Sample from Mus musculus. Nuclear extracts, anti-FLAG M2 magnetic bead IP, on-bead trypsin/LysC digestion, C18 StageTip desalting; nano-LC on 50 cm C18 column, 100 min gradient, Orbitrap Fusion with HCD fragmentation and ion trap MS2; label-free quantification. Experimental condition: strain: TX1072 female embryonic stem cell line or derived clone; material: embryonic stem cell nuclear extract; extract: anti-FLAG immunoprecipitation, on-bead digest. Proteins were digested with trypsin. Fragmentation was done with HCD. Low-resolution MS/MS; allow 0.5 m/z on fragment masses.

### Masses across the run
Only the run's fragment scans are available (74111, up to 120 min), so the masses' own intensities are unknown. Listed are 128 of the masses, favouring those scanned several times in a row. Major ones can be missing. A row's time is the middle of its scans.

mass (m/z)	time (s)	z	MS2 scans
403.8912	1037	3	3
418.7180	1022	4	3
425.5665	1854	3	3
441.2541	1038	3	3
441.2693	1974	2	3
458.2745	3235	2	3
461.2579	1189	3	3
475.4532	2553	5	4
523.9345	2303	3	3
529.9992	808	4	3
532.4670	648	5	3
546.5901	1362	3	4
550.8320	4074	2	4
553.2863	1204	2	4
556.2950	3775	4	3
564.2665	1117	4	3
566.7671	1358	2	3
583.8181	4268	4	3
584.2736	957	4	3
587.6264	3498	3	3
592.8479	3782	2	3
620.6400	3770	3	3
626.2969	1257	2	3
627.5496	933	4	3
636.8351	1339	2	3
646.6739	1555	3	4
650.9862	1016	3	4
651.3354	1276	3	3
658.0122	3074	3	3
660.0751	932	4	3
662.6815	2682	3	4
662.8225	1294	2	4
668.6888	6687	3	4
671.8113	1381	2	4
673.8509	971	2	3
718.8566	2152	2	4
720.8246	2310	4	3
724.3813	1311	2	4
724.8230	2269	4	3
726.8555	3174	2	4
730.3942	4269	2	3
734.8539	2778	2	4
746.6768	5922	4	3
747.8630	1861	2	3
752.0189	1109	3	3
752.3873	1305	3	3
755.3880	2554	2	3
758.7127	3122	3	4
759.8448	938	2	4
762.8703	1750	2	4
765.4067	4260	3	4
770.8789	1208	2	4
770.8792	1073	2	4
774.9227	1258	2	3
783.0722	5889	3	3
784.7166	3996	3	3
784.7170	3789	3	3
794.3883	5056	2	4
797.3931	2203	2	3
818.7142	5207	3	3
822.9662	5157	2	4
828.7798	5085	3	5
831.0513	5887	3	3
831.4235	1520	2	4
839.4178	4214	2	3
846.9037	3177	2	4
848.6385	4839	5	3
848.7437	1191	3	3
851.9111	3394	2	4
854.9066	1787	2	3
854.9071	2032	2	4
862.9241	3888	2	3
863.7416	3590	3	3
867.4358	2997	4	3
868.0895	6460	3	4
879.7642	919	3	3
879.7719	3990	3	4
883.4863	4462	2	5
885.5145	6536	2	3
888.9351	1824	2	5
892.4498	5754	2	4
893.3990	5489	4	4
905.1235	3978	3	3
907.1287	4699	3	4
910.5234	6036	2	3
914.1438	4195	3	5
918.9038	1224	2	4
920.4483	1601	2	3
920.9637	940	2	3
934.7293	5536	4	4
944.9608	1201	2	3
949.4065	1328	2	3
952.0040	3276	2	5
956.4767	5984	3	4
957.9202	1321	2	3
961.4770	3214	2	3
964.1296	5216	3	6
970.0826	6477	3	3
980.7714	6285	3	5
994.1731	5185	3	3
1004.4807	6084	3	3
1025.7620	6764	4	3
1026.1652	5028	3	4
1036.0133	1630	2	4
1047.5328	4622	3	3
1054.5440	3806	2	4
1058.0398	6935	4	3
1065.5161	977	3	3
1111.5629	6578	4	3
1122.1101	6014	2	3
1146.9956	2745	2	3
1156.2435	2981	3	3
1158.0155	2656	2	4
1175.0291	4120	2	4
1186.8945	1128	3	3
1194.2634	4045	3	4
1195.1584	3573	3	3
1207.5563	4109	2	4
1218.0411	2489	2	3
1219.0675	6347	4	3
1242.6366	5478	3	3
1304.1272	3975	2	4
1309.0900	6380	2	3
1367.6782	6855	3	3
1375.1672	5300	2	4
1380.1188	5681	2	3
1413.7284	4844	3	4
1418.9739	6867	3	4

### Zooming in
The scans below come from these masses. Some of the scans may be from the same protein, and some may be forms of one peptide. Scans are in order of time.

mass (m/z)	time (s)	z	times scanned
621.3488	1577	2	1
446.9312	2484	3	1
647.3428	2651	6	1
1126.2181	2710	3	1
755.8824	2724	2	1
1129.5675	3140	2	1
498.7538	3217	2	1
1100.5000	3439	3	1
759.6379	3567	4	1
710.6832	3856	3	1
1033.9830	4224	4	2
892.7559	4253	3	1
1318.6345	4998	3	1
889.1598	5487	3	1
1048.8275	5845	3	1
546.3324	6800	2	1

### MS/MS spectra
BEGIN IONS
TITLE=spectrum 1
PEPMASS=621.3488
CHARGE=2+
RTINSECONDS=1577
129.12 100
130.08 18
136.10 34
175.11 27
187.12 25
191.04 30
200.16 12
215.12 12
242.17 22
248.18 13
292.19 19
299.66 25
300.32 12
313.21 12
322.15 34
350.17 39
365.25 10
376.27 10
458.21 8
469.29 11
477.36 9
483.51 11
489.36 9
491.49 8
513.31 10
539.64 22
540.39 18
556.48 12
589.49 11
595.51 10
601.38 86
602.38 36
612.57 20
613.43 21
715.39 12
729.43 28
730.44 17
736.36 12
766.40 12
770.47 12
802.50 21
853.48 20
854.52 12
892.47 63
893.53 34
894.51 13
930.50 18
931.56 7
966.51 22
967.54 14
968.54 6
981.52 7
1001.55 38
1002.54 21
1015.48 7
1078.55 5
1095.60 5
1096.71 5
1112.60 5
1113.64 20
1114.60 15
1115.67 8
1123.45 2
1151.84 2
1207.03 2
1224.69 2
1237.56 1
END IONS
Peak labels: {"129.12": "y1-H2O", "136.10": "Y immonium", "248.18": "y2 or a2", "376.27": "y3", "458.21": "b4-H2O", "489.36": "y4", "612.57": "p-H2O++", "736.36": "b6-NH3", "766.40": "y6", "853.48": "y7", "854.52": "y7 M+1", "966.51": "y8", "967.54": "y8 M+1", "1078.55": "b9-NH3", "1096.71": "y9-NH3", "1113.64": "y9", "1114.60": "y9 M+1"}
Best hit: KFLSNYLQTK (99%)

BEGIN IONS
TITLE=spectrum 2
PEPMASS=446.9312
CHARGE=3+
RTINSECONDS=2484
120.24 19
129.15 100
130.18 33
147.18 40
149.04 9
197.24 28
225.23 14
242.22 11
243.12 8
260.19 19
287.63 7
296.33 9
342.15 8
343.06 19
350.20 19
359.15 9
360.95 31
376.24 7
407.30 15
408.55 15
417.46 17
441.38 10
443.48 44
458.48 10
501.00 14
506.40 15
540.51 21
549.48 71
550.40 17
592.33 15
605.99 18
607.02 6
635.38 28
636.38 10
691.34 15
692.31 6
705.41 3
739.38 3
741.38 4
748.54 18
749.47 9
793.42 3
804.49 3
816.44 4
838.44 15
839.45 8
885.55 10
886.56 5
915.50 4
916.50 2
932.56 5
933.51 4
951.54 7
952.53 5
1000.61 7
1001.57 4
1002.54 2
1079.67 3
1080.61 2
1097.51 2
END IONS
Peak labels: {"120.24": "F immonium", "129.15": "y1-H2O", "147.18": "y1", "225.23": "b2-NH3", "242.22": "b2", "260.19": "y2", "296.33": "b5++", "407.30": "y3", "417.46": "b7++", "443.48": "y7++", "501.00": "y8++", "506.40": "y4", "540.51": "b9++ or y9-H2O++", "549.48": "y9++", "605.99": "y10++", "635.38": "y5", "636.38": "y5 M+1", "748.54": "y6", "749.47": "y6 M+1", "816.44": "b7-NH3", "885.55": "y7", "886.56": "y7 M+1", "915.50": "b8-NH3", "916.50": "b8-NH3 M+1", "932.56": "b8", "1000.61": "y8", "1001.57": "y8 M+1", "1079.67": "b9", "1080.61": "b9 M+1", "1097.51": "y9"}
Best hit: KLPDHIEVFLK (99%)

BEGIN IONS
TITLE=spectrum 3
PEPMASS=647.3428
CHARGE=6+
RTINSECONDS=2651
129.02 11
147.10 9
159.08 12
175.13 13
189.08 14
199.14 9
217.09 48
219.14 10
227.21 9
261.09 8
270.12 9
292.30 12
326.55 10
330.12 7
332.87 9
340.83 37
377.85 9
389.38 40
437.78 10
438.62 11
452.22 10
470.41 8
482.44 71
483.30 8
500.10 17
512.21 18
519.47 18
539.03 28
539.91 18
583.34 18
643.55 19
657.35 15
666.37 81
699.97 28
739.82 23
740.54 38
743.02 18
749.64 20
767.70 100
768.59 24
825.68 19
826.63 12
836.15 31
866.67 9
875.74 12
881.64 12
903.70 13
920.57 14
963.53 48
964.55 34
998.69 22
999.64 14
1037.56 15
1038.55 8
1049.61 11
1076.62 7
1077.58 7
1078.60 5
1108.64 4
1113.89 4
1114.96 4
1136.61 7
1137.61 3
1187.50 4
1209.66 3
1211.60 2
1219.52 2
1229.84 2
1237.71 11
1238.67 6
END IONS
Peak labels: {"175.13": "y1", "292.30": "b5++", "340.83": "b6++", "389.38": "b7++", "437.78": "b8++", "519.47": "b9++", "583.34": "b5", "666.37": "y19+++", "699.97": "y20+++", "743.02": "y21+++", "767.70": "y15++", "825.68": "y23+++", "836.15": "y16++", "881.64": "y25+++", "998.69": "y19++", "1037.56": "b9", "1038.55": "b9 M+1", "1108.64": "a10", "1113.89": "y21++", "1136.61": "b10", "1137.61": "b10 M+1", "1187.50": "y22++", "1209.66": "a11", "1237.71": "b11 or y23++"}
Best hit: ISREPPPPYVTPATFETPEVHPGSAVLGNKPRPQGR (90%)

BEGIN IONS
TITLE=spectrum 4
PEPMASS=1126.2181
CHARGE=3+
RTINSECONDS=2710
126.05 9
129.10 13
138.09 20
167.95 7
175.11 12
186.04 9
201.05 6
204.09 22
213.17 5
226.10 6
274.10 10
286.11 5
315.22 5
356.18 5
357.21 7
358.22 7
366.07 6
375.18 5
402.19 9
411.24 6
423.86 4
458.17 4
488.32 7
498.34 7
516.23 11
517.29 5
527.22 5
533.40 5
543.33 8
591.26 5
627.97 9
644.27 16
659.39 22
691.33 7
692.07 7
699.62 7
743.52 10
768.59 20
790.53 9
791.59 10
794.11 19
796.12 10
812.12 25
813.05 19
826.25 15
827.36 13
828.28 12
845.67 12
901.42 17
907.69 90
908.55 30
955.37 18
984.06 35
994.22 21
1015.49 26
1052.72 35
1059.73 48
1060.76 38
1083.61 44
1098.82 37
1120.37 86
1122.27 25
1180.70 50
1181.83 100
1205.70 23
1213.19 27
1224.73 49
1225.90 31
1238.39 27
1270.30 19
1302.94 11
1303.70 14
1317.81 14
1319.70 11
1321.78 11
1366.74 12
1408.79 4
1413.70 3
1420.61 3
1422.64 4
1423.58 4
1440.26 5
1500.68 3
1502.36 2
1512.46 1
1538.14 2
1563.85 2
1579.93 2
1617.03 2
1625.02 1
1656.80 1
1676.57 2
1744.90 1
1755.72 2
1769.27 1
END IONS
Peak labels: {"129.10": "y1-H2O", "175.11": "b2", "204.09": "a3", "286.11": "y2-NH3", "402.19": "y3", "488.32": "a5", "498.34": "b5-H2O", "516.23": "b5", "517.29": "b5 M+1", "644.27": "b6", "659.39": "y5", "768.59": "y13++", "826.25": "y14++ or y23+++", "901.42": "b8", "1083.61": "y9", "1098.82": "b21++", "1180.70": "y10", "1181.83": "y22++", "1238.39": "y23++", "1302.94": "y24++", "1317.81": "y11", "1366.74": "y25++", "1422.64": "b14-H2O", "1423.58": "b14-H2O M+1"}
Best hit: SSGFHQQELPNTGGDAVDAFHPEPVVQEVRK as its M+1 isotope (98%)

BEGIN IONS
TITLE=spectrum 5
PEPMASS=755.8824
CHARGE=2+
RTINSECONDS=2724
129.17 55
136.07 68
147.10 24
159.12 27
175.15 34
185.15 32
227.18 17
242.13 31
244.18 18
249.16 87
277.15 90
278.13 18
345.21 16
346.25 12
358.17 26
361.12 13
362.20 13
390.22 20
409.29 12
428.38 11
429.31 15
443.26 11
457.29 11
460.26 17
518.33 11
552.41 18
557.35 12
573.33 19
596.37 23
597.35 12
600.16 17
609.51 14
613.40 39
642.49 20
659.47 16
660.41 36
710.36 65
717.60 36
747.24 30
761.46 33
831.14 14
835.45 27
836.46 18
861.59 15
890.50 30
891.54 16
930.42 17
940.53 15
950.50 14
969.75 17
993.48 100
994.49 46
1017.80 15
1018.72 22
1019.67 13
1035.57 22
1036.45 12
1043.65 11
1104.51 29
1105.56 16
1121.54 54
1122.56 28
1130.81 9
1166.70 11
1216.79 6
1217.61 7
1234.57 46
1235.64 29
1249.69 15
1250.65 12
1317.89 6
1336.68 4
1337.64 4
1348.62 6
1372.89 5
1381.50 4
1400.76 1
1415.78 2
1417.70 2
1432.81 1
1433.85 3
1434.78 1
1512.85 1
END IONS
Peak labels: {"129.17": "y1-H2O", "147.10": "y1", "249.16": "a2", "277.15": "b2", "346.25": "y3", "390.22": "b3", "443.26": "y4-NH3", "460.26": "y4", "518.33": "b4", "552.41": "y10-H2O++", "573.33": "y5", "660.41": "y6", "761.46": "y7", "890.50": "y8", "891.54": "y8 M+1", "993.48": "y9", "994.49": "y9 M+1", "1104.51": "y10-NH3", "1105.56": "y10-NH3 M+1", "1121.54": "y10", "1122.56": "y10 M+1", "1216.79": "y11-H2O", "1217.61": "y11-NH3", "1234.57": "y11", "1235.64": "y11 M+1", "1336.68": "a12"}
Best hit: YLLQCETSLNQAK (99%)

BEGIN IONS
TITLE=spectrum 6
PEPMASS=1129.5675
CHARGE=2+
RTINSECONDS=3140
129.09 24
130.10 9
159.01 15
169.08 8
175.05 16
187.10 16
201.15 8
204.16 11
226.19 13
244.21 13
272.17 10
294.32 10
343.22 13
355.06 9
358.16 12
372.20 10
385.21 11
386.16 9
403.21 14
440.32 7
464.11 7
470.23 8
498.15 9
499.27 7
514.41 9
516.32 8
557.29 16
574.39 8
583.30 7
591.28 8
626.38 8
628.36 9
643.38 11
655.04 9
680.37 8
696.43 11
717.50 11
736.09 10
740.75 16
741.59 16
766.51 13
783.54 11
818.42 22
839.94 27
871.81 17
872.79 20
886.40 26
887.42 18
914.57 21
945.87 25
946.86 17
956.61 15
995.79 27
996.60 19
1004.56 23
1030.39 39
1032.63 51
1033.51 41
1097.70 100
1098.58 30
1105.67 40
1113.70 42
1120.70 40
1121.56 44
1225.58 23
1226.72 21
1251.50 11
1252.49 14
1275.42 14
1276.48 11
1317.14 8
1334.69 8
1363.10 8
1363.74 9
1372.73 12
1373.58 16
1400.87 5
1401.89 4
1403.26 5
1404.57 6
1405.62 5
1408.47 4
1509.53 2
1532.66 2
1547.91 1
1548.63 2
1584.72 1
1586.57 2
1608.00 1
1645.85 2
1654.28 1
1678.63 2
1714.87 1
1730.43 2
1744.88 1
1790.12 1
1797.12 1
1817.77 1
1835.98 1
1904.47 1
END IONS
Peak labels: {"175.05": "y1", "272.17": "y2", "343.22": "y3", "385.21": "b4", "514.41": "b5", "557.29": "y5", "626.38": "b6-NH3", "643.38": "b6", "886.40": "b8", "887.42": "b8 M+1", "914.57": "y8", "1030.39": "y18++", "1120.70": "p-H2O++", "1225.58": "y11", "1226.72": "y11 M+1", "1372.73": "y12"}
Best hit: KAKGEEQDFPVDLEDTIAPR (99%)

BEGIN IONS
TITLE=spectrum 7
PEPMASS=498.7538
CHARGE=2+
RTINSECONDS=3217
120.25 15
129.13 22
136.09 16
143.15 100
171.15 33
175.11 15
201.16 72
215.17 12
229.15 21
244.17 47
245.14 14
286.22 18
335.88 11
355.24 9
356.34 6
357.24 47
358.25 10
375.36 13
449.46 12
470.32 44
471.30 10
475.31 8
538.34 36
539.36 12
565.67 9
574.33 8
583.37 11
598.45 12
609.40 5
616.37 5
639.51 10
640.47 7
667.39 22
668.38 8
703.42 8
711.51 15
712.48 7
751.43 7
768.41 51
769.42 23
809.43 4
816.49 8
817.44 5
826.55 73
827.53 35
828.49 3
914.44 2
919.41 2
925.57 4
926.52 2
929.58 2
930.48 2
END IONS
Peak labels: {"136.09": "Y immonium", "175.11": "y1", "201.16": "a2", "229.15": "b2", "244.17": "y2-H2O", "357.24": "y3-H2O", "375.36": "y3", "538.34": "y4", "539.36": "y4 M+1", "667.39": "y5", "668.38": "y5 M+1", "751.43": "y6-NH3", "768.41": "y6", "769.42": "y6 M+1"}
Best hit: DLTEYLSR (90%)

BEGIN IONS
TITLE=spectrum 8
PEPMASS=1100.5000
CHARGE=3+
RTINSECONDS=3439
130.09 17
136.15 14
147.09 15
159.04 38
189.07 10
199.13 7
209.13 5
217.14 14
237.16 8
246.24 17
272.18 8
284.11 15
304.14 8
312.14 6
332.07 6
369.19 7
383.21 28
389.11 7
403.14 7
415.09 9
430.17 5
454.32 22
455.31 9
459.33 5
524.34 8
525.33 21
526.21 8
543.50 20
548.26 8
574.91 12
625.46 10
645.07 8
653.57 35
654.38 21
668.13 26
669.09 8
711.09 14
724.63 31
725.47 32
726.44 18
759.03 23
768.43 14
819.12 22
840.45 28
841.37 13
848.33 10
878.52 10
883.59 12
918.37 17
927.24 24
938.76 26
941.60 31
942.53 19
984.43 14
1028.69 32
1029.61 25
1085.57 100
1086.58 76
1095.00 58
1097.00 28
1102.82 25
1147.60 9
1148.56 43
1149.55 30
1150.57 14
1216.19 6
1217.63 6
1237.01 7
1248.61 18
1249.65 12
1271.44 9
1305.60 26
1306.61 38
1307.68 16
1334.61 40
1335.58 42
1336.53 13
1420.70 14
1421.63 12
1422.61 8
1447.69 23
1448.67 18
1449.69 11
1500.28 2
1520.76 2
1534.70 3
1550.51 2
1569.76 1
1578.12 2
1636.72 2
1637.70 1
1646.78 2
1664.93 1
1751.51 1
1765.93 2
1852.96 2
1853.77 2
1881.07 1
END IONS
Peak labels: {"130.09": "y1-NH3", "136.15": "Y immonium", "147.09": "y1", "159.04": "W immonium", "189.07": "b2", "246.24": "y2", "284.11": "b3-H2O", "383.21": "y3", "403.14": "b4", "454.32": "y4", "455.31": "y4 M+1", "525.33": "y5", "526.21": "y5 M+1", "543.50": "y11++", "574.91": "b10++", "653.57": "y13++", "668.13": "b11++", "711.09": "y14++", "724.63": "b12++", "725.47": "y7", "726.44": "y7 M+1", "819.12": "y16++", "840.45": "y8", "841.37": "y8 M+1", "883.59": "y17++", "927.24": "y18++", "941.60": "y9", "942.53": "y9 M+1", "1028.69": "y10", "1029.61": "y10 M+1", "1085.57": "y11", "1086.58": "y11 M+1", "1148.56": "b10", "1149.55": "b10 M+1", "1248.61": "y12", "1249.65": "y12 M+1", "1305.60": "y13", "1306.61": "a11", "1334.61": "b11", "1420.70": "y14", "1421.63": "y14 M+1", "1447.69": "b12", "1448.67": "b12 M+1", "1534.70": "b13", "1636.72": "y16", "1637.70": "y16 M+1", "1765.93": "y17", "1852.96": "y18", "1853.77": "y18 M+1"}
Best hit: TSITDSREEEWLSESEDGYGSTDSLAAHVK (99%)

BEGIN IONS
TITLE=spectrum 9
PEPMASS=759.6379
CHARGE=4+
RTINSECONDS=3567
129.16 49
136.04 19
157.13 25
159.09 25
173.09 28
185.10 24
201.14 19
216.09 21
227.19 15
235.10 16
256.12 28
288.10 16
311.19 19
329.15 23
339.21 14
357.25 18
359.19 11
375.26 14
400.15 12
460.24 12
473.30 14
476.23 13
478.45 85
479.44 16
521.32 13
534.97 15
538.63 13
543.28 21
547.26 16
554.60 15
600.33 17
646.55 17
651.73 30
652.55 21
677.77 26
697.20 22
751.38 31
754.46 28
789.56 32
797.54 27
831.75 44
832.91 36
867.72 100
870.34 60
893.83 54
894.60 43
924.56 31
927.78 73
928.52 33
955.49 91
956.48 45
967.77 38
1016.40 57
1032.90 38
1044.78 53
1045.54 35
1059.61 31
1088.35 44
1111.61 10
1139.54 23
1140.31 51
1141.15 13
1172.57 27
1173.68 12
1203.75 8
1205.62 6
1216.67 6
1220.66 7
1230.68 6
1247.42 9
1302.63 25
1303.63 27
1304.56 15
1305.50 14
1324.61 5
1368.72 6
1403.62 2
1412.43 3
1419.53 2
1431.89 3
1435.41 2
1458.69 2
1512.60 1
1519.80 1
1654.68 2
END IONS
Peak labels: {"129.16": "a2", "157.13": "b2", "256.12": "b3", "329.15": "a4", "339.21": "b4-H2O", "357.25": "b4", "359.19": "y3", "478.45": "y8++", "534.97": "y9++", "543.28": "b6", "600.33": "y5", "651.73": "b14++ or y11++", "677.77": "y18+++", "789.56": "y13++", "831.75": "y23+++", "867.72": "y15++ or b18++", "870.34": "y24+++", "893.83": "y25+++", "927.78": "y26+++", "955.49": "y8", "956.48": "y8 M+1", "967.77": "y17++", "1016.40": "y18++", "1044.78": "y19++", "1088.35": "y20++", "1139.54": "y21++", "1172.57": "b13-NH3", "1173.68": "b13-NH3 M+1", "1203.75": "y22++", "1205.62": "y10", "1247.42": "y23++", "1302.63": "y11 or b14", "1458.69": "b16"}
Best hit: VGVTADSQCSGPSLGVFKPHIPEEQISPR (99%)

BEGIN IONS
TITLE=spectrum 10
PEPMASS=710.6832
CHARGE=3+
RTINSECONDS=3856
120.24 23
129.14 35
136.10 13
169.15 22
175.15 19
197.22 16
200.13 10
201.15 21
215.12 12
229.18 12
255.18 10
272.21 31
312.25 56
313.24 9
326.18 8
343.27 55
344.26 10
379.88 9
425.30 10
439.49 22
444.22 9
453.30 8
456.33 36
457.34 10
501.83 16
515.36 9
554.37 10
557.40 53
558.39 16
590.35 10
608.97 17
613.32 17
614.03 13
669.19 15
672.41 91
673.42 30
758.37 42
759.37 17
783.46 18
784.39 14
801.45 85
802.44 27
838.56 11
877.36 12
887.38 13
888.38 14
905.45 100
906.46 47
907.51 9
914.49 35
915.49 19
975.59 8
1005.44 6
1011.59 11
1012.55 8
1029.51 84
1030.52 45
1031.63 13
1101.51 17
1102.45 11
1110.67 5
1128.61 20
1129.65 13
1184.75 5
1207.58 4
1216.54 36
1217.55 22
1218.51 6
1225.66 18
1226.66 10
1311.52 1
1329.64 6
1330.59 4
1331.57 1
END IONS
Relative to scan 6, this peptide measures about 128.09 Da lighter. Shared peaks include that scan's y1, y2, y3, y5, y8 and y11. Shifted by that mass: that scan's b8 to 758.37 (b7 here).
Peak labels: {"129.14": "b3++", "175.15": "y1", "200.13": "b2", "229.18": "a3", "255.18": "y2-NH3", "272.21": "y2", "326.18": "y3-NH3", "343.27": "y3", "379.88": "b7++", "453.30": "b8++", "456.33": "y4", "457.34": "y4 M+1", "501.83": "b9++", "515.36": "b5 or y9++", "557.40": "y5", "558.39": "y5 M+1", "608.97": "b11++", "613.32": "y11++", "672.41": "y6", "673.42": "y6 M+1", "758.37": "b7", "759.37": "b7 M+1", "783.46": "y7-H2O", "801.45": "y7", "802.44": "y7 M+1", "887.38": "b8-H2O", "888.38": "b8-NH3", "905.45": "b8", "906.46": "b8 M+1", "914.49": "y8", "915.49": "y8 M+1", "1029.51": "y9", "1030.52": "y9 M+1", "1101.51": "b10", "1102.45": "b10 M+1", "1110.67": "y10-H2O", "1128.61": "y10", "1129.65": "y10 M+1", "1207.58": "y11-H2O", "1216.54": "b11", "1217.55": "b11 M+1", "1225.66": "y11", "1226.66": "y11 M+1", "1329.64": "b12", "1330.59": "b12 M+1"}
Best hit: AKGEEQDFPVDLEDTIAPR (99%)

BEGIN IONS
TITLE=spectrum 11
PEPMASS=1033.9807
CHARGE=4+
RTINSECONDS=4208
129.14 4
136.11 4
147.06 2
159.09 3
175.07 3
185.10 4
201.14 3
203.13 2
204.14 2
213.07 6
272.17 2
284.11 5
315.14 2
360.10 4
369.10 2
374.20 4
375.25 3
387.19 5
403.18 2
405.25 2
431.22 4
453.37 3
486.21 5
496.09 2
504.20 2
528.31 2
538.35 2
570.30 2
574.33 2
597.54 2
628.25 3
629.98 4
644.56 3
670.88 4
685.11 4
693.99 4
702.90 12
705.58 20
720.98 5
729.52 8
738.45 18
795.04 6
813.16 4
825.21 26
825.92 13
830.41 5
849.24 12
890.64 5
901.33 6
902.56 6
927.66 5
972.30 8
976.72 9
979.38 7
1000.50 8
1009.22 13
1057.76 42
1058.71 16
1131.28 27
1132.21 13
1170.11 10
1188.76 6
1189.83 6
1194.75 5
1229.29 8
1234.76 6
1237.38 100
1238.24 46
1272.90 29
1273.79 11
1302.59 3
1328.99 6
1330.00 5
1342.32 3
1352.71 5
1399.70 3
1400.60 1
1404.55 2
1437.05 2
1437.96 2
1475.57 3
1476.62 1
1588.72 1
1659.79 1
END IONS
Peak labels: {"129.14": "y1-H2O", "147.06": "y1", "175.07": "a2", "185.10": "b2-H2O", "203.13": "b2", "374.20": "y3", "387.19": "b4-H2O", "405.25": "b4", "486.21": "b5-H2O", "504.20": "b5", "574.33": "y5", "702.90": "b14++", "705.58": "y19+++", "729.52": "b15-H2O++", "738.45": "b15++", "795.04": "b16++", "825.21": "y22+++", "830.41": "b17++", "849.24": "y23+++", "1009.22": "y18++", "1057.76": "y19++", "1131.28": "y20++", "1188.76": "y21++", "1237.38": "y22++", "1272.90": "y23++", "1404.55": "b14", "1475.57": "b15", "1476.62": "b15 M+1", "1588.72": "b16", "1659.79": "b17"}
Best hit: SDTTVESSHSGSNDAIAPDFPPQMLGTRDDDLSNTVNIK as its M+1 isotope (80%); SDTTVESSHSGSNDAIAPDFPPQMLGTRDDDLSN(deam)TVNIK (5%)

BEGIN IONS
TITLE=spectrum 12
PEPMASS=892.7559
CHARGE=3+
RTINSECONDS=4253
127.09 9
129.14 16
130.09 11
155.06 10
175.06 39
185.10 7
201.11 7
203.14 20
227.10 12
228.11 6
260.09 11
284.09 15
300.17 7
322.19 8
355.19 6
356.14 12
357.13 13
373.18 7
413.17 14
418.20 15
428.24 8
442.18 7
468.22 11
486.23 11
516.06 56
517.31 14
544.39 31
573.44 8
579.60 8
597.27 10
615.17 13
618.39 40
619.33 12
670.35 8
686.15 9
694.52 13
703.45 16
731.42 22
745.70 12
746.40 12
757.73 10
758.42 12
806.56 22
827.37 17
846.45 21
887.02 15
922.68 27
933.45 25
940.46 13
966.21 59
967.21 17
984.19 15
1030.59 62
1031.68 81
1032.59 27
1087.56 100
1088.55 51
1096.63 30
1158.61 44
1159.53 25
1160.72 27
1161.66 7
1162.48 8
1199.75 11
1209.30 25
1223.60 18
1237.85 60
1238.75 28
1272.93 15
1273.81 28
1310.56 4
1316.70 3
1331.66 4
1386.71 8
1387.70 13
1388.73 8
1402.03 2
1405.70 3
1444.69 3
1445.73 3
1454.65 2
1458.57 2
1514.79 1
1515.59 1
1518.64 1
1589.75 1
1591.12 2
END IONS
Peak labels: {"175.06": "y1 or a2", "185.10": "b2-H2O", "203.14": "b2", "260.09": "b3", "357.13": "b4", "418.20": "y3", "468.22": "b5-H2O", "486.23": "b5", "516.06": "y9++", "517.31": "y4", "544.39": "y10++", "597.27": "b6-H2O", "615.17": "b6", "618.39": "y5", "619.33": "y5 M+1", "703.45": "b13++", "731.42": "y6", "746.40": "b7", "757.73": "y14++", "806.56": "y22+++", "846.45": "y7", "887.02": "p-H2O+++", "922.68": "y17++", "933.45": "y8", "966.21": "y18++", "1030.59": "y9", "1031.68": "y19++", "1087.56": "y10", "1088.55": "y10 M+1", "1158.61": "y11", "1159.53": "y11 M+1", "1160.72": "y21++", "1162.48": "b11", "1209.30": "y22++", "1237.85": "y23++", "1272.93": "y24++", "1386.71": "y13", "1405.70": "b13", "1514.79": "y14", "1518.64": "b14", "1589.75": "b15"}
Best hit: MAGPEEMSSLEKDLAGPSDITVQDR (99%)

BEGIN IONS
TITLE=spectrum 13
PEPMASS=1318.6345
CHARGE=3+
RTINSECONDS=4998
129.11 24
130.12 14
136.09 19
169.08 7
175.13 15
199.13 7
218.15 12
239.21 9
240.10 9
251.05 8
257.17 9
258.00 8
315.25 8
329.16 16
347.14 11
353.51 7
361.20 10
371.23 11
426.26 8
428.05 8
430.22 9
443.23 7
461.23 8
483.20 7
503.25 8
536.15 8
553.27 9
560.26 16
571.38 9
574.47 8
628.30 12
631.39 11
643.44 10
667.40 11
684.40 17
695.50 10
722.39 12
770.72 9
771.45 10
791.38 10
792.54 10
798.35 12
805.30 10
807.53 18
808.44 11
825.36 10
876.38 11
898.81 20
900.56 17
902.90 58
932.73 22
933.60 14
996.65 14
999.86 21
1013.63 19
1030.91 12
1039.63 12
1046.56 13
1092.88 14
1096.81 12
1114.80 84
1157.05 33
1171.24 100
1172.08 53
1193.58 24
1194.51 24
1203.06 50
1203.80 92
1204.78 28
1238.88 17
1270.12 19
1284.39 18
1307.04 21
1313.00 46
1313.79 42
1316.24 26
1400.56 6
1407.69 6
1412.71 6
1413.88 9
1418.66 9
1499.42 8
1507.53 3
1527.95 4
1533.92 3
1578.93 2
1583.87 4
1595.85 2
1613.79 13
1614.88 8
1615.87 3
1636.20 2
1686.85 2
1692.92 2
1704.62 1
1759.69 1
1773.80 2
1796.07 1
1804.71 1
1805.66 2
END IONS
Peak labels: {"129.11": "y1-H2O or b2++", "136.09": "Y immonium", "218.15": "y2", "239.21": "b2-H2O", "240.10": "b2-NH3", "257.17": "b2", "329.16": "y3-H2O", "347.14": "y3", "371.23": "b3", "430.22": "a4", "553.27": "b5-H2O", "560.26": "y5", "571.38": "b5", "667.40": "b6-NH3", "684.40": "b6", "771.45": "b7", "807.53": "y14++ or b21-H2O+++", "900.56": "b8", "932.73": "b16++ or y16++", "996.65": "y17++", "999.86": "y25+++", "1114.80": "b19++", "1171.24": "b20++", "1270.12": "b33+++ or y33-H2O+++", "1313.00": "p-H2O+++", "1499.42": "y25++", "1527.95": "y26++", "1595.85": "y14-H2O", "1613.79": "y14", "1614.88": "y14 M+1", "1636.20": "y28++"}
Best hit: KQNSLLSEGQDYELEEVQHIPQSYFSNMVNVEAK (90%)

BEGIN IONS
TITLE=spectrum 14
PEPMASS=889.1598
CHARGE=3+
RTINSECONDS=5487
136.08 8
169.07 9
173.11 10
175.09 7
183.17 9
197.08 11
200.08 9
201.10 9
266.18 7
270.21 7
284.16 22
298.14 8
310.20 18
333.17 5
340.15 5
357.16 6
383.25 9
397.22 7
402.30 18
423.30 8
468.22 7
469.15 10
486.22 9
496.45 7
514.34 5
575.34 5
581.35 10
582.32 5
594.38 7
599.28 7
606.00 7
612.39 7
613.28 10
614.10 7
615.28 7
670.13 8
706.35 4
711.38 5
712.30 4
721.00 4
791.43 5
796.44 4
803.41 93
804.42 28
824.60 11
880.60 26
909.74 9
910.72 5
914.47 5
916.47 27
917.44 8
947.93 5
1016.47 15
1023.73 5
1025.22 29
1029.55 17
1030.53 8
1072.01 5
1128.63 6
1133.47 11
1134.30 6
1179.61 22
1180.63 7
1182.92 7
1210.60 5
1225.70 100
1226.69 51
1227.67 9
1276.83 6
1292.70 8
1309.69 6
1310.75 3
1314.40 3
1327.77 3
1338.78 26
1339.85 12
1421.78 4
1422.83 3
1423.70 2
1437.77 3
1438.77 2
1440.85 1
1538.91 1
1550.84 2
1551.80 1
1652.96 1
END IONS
Peak labels: {"136.08": "Y immonium", "173.11": "a2", "175.09": "y1", "183.17": "b2-H2O", "200.08": "y3++", "201.10": "b2", "284.16": "b3-H2O", "383.25": "b4-H2O", "402.30": "y7++", "599.28": "b6-H2O", "606.00": "b12-H2O++", "613.28": "y11++", "670.13": "y12++", "706.35": "y6", "803.41": "y7", "804.42": "y7 M+1", "914.47": "b9", "916.47": "y8", "917.44": "y8 M+1", "1025.22": "y19++", "1029.55": "y9", "1030.53": "y9 M+1", "1128.63": "y10", "1133.47": "y21++", "1182.92": "y22++", "1210.60": "b12-H2O", "1225.70": "y11", "1226.69": "y11 M+1", "1276.83": "y24++", "1309.69": "b13-H2O", "1327.77": "b13", "1338.78": "y12", "1339.85": "y12 M+1", "1437.77": "y13", "1438.77": "y13 M+1", "1440.85": "b14", "1538.91": "y14", "1652.96": "y15"}
Best hit: ISTVSEPTVVNTVLPVLLPGSYSHR (98%)

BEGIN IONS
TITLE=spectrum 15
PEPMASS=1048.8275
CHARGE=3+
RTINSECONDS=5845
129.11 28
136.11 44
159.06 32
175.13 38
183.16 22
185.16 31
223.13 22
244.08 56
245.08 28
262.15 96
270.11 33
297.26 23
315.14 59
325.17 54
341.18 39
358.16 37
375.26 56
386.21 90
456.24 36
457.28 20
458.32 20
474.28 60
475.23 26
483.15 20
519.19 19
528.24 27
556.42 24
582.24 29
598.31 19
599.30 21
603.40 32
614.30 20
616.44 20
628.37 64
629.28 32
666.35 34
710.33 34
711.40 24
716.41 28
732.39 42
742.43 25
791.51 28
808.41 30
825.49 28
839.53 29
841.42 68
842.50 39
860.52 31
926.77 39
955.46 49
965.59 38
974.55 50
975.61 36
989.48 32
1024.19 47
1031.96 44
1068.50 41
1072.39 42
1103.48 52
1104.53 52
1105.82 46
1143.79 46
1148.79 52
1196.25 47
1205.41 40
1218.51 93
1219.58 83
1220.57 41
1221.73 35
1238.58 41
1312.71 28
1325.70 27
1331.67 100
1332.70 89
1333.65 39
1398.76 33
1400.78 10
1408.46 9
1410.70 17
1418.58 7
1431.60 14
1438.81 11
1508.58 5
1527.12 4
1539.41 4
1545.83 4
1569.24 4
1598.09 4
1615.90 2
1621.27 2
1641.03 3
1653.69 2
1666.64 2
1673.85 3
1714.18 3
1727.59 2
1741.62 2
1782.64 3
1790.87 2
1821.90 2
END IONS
Peak labels: {"159.06": "W immonium", "175.13": "y1", "244.08": "b3", "262.15": "y2", "315.14": "b4", "375.26": "y3", "386.21": "b5", "474.28": "y4", "475.23": "y4 M+1", "483.15": "b6", "582.24": "b7", "603.40": "y5", "666.35": "y11++", "710.33": "b8", "732.39": "y6", "860.52": "y7", "974.55": "y8", "975.61": "y8 M+1", "1103.48": "y9", "1143.79": "y19++", "1218.51": "y10", "1219.58": "y10 M+1", "1331.67": "y11", "1332.70": "y11 M+1", "1673.85": "y14"}
Best hit: GDAAAPVQM(ox)PITWDENVLDENQEEVISR as its M+2 isotope (90%)

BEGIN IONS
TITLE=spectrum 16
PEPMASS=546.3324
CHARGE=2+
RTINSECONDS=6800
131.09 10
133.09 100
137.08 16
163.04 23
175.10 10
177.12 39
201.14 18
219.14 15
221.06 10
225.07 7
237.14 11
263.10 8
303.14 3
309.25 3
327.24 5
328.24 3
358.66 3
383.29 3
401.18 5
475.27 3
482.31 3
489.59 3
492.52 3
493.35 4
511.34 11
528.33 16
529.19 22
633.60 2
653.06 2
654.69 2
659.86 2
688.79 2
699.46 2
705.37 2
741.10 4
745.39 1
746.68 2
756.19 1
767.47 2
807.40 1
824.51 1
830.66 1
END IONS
Peak labels: {"175.10": "y1", "201.14": "b2", "303.14": "y2", "383.29": "b4-H2O", "401.18": "b4", "511.34": "b5-H2O", "529.19": "b5"}
Best hit: SLLSQLFKR (60%)

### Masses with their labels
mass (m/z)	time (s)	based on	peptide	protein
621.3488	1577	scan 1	KFLSNYLQTK	Alms1
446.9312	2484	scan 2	KLPDHIEVFLK	Alms1
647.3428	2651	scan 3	ISREPPPPYVTPATFETPEVHPGSAVLGNKPRPQGR	Ess2
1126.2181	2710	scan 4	SSGFHQQELPNTGGDAVDAFHPEPVVQEVRK as its M+1 isotope	Alms1
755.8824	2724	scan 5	YLLQCETSLNQAK	Alms1
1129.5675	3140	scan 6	KAKGEEQDFPVDLEDTIAPR	Top2a
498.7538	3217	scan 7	DLTEYLSR	Hnrnpdl
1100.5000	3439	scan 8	TSITDSREEEWLSESEDGYGSTDSLAAHVK	Alms1
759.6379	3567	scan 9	VGVTADSQCSGPSLGVFKPHIPEEQISPR	Alms1
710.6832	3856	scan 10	AKGEEQDFPVDLEDTIAPR	Top2a
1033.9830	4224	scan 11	SDTTVESSHSGSNDAIAPDFPPQMLGTRDDDLSNTVNIK as its M+1 isotope (modification uncertain)	Alms1
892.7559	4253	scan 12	MAGPEEMSSLEKDLAGPSDITVQDR	Alms1
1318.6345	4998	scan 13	KQNSLLSEGQDYELEEVQHIPQSYFSNMVNVEAK	Alms1
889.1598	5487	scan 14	ISTVSEPTVVNTVLPVLLPGSYSHR	Alms1
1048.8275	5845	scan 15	GDAAAPVQM(ox)PITWDENVLDENQEEVISR as its M+2 isotope	Alms1
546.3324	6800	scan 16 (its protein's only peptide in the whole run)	SLLSQLFKR (uncertain)	Nek1, if the peptide is right (rests on one peptide)

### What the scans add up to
- Scans 1, 2, 4, 5, 8, 9, 11, 12, 13, 14 and 15: 11 peptides of Centrosome-associated protein ALMS1 (Alms1, Q8K4E0). These scans cover residues 1077-1087, 1110-1140, 1283-1307, 1611-1653, 1890-1918, 2118-2151, 2422-2460, 2481-2508, 2514-2538 and 3030-3039 of its 3251 residues.
- Scans 6 and 10: 2 peptides of DNA topoisomerase 2-alpha (Top2a, Q01320). These scans cover residues 1486-1505 of its 1528 residues.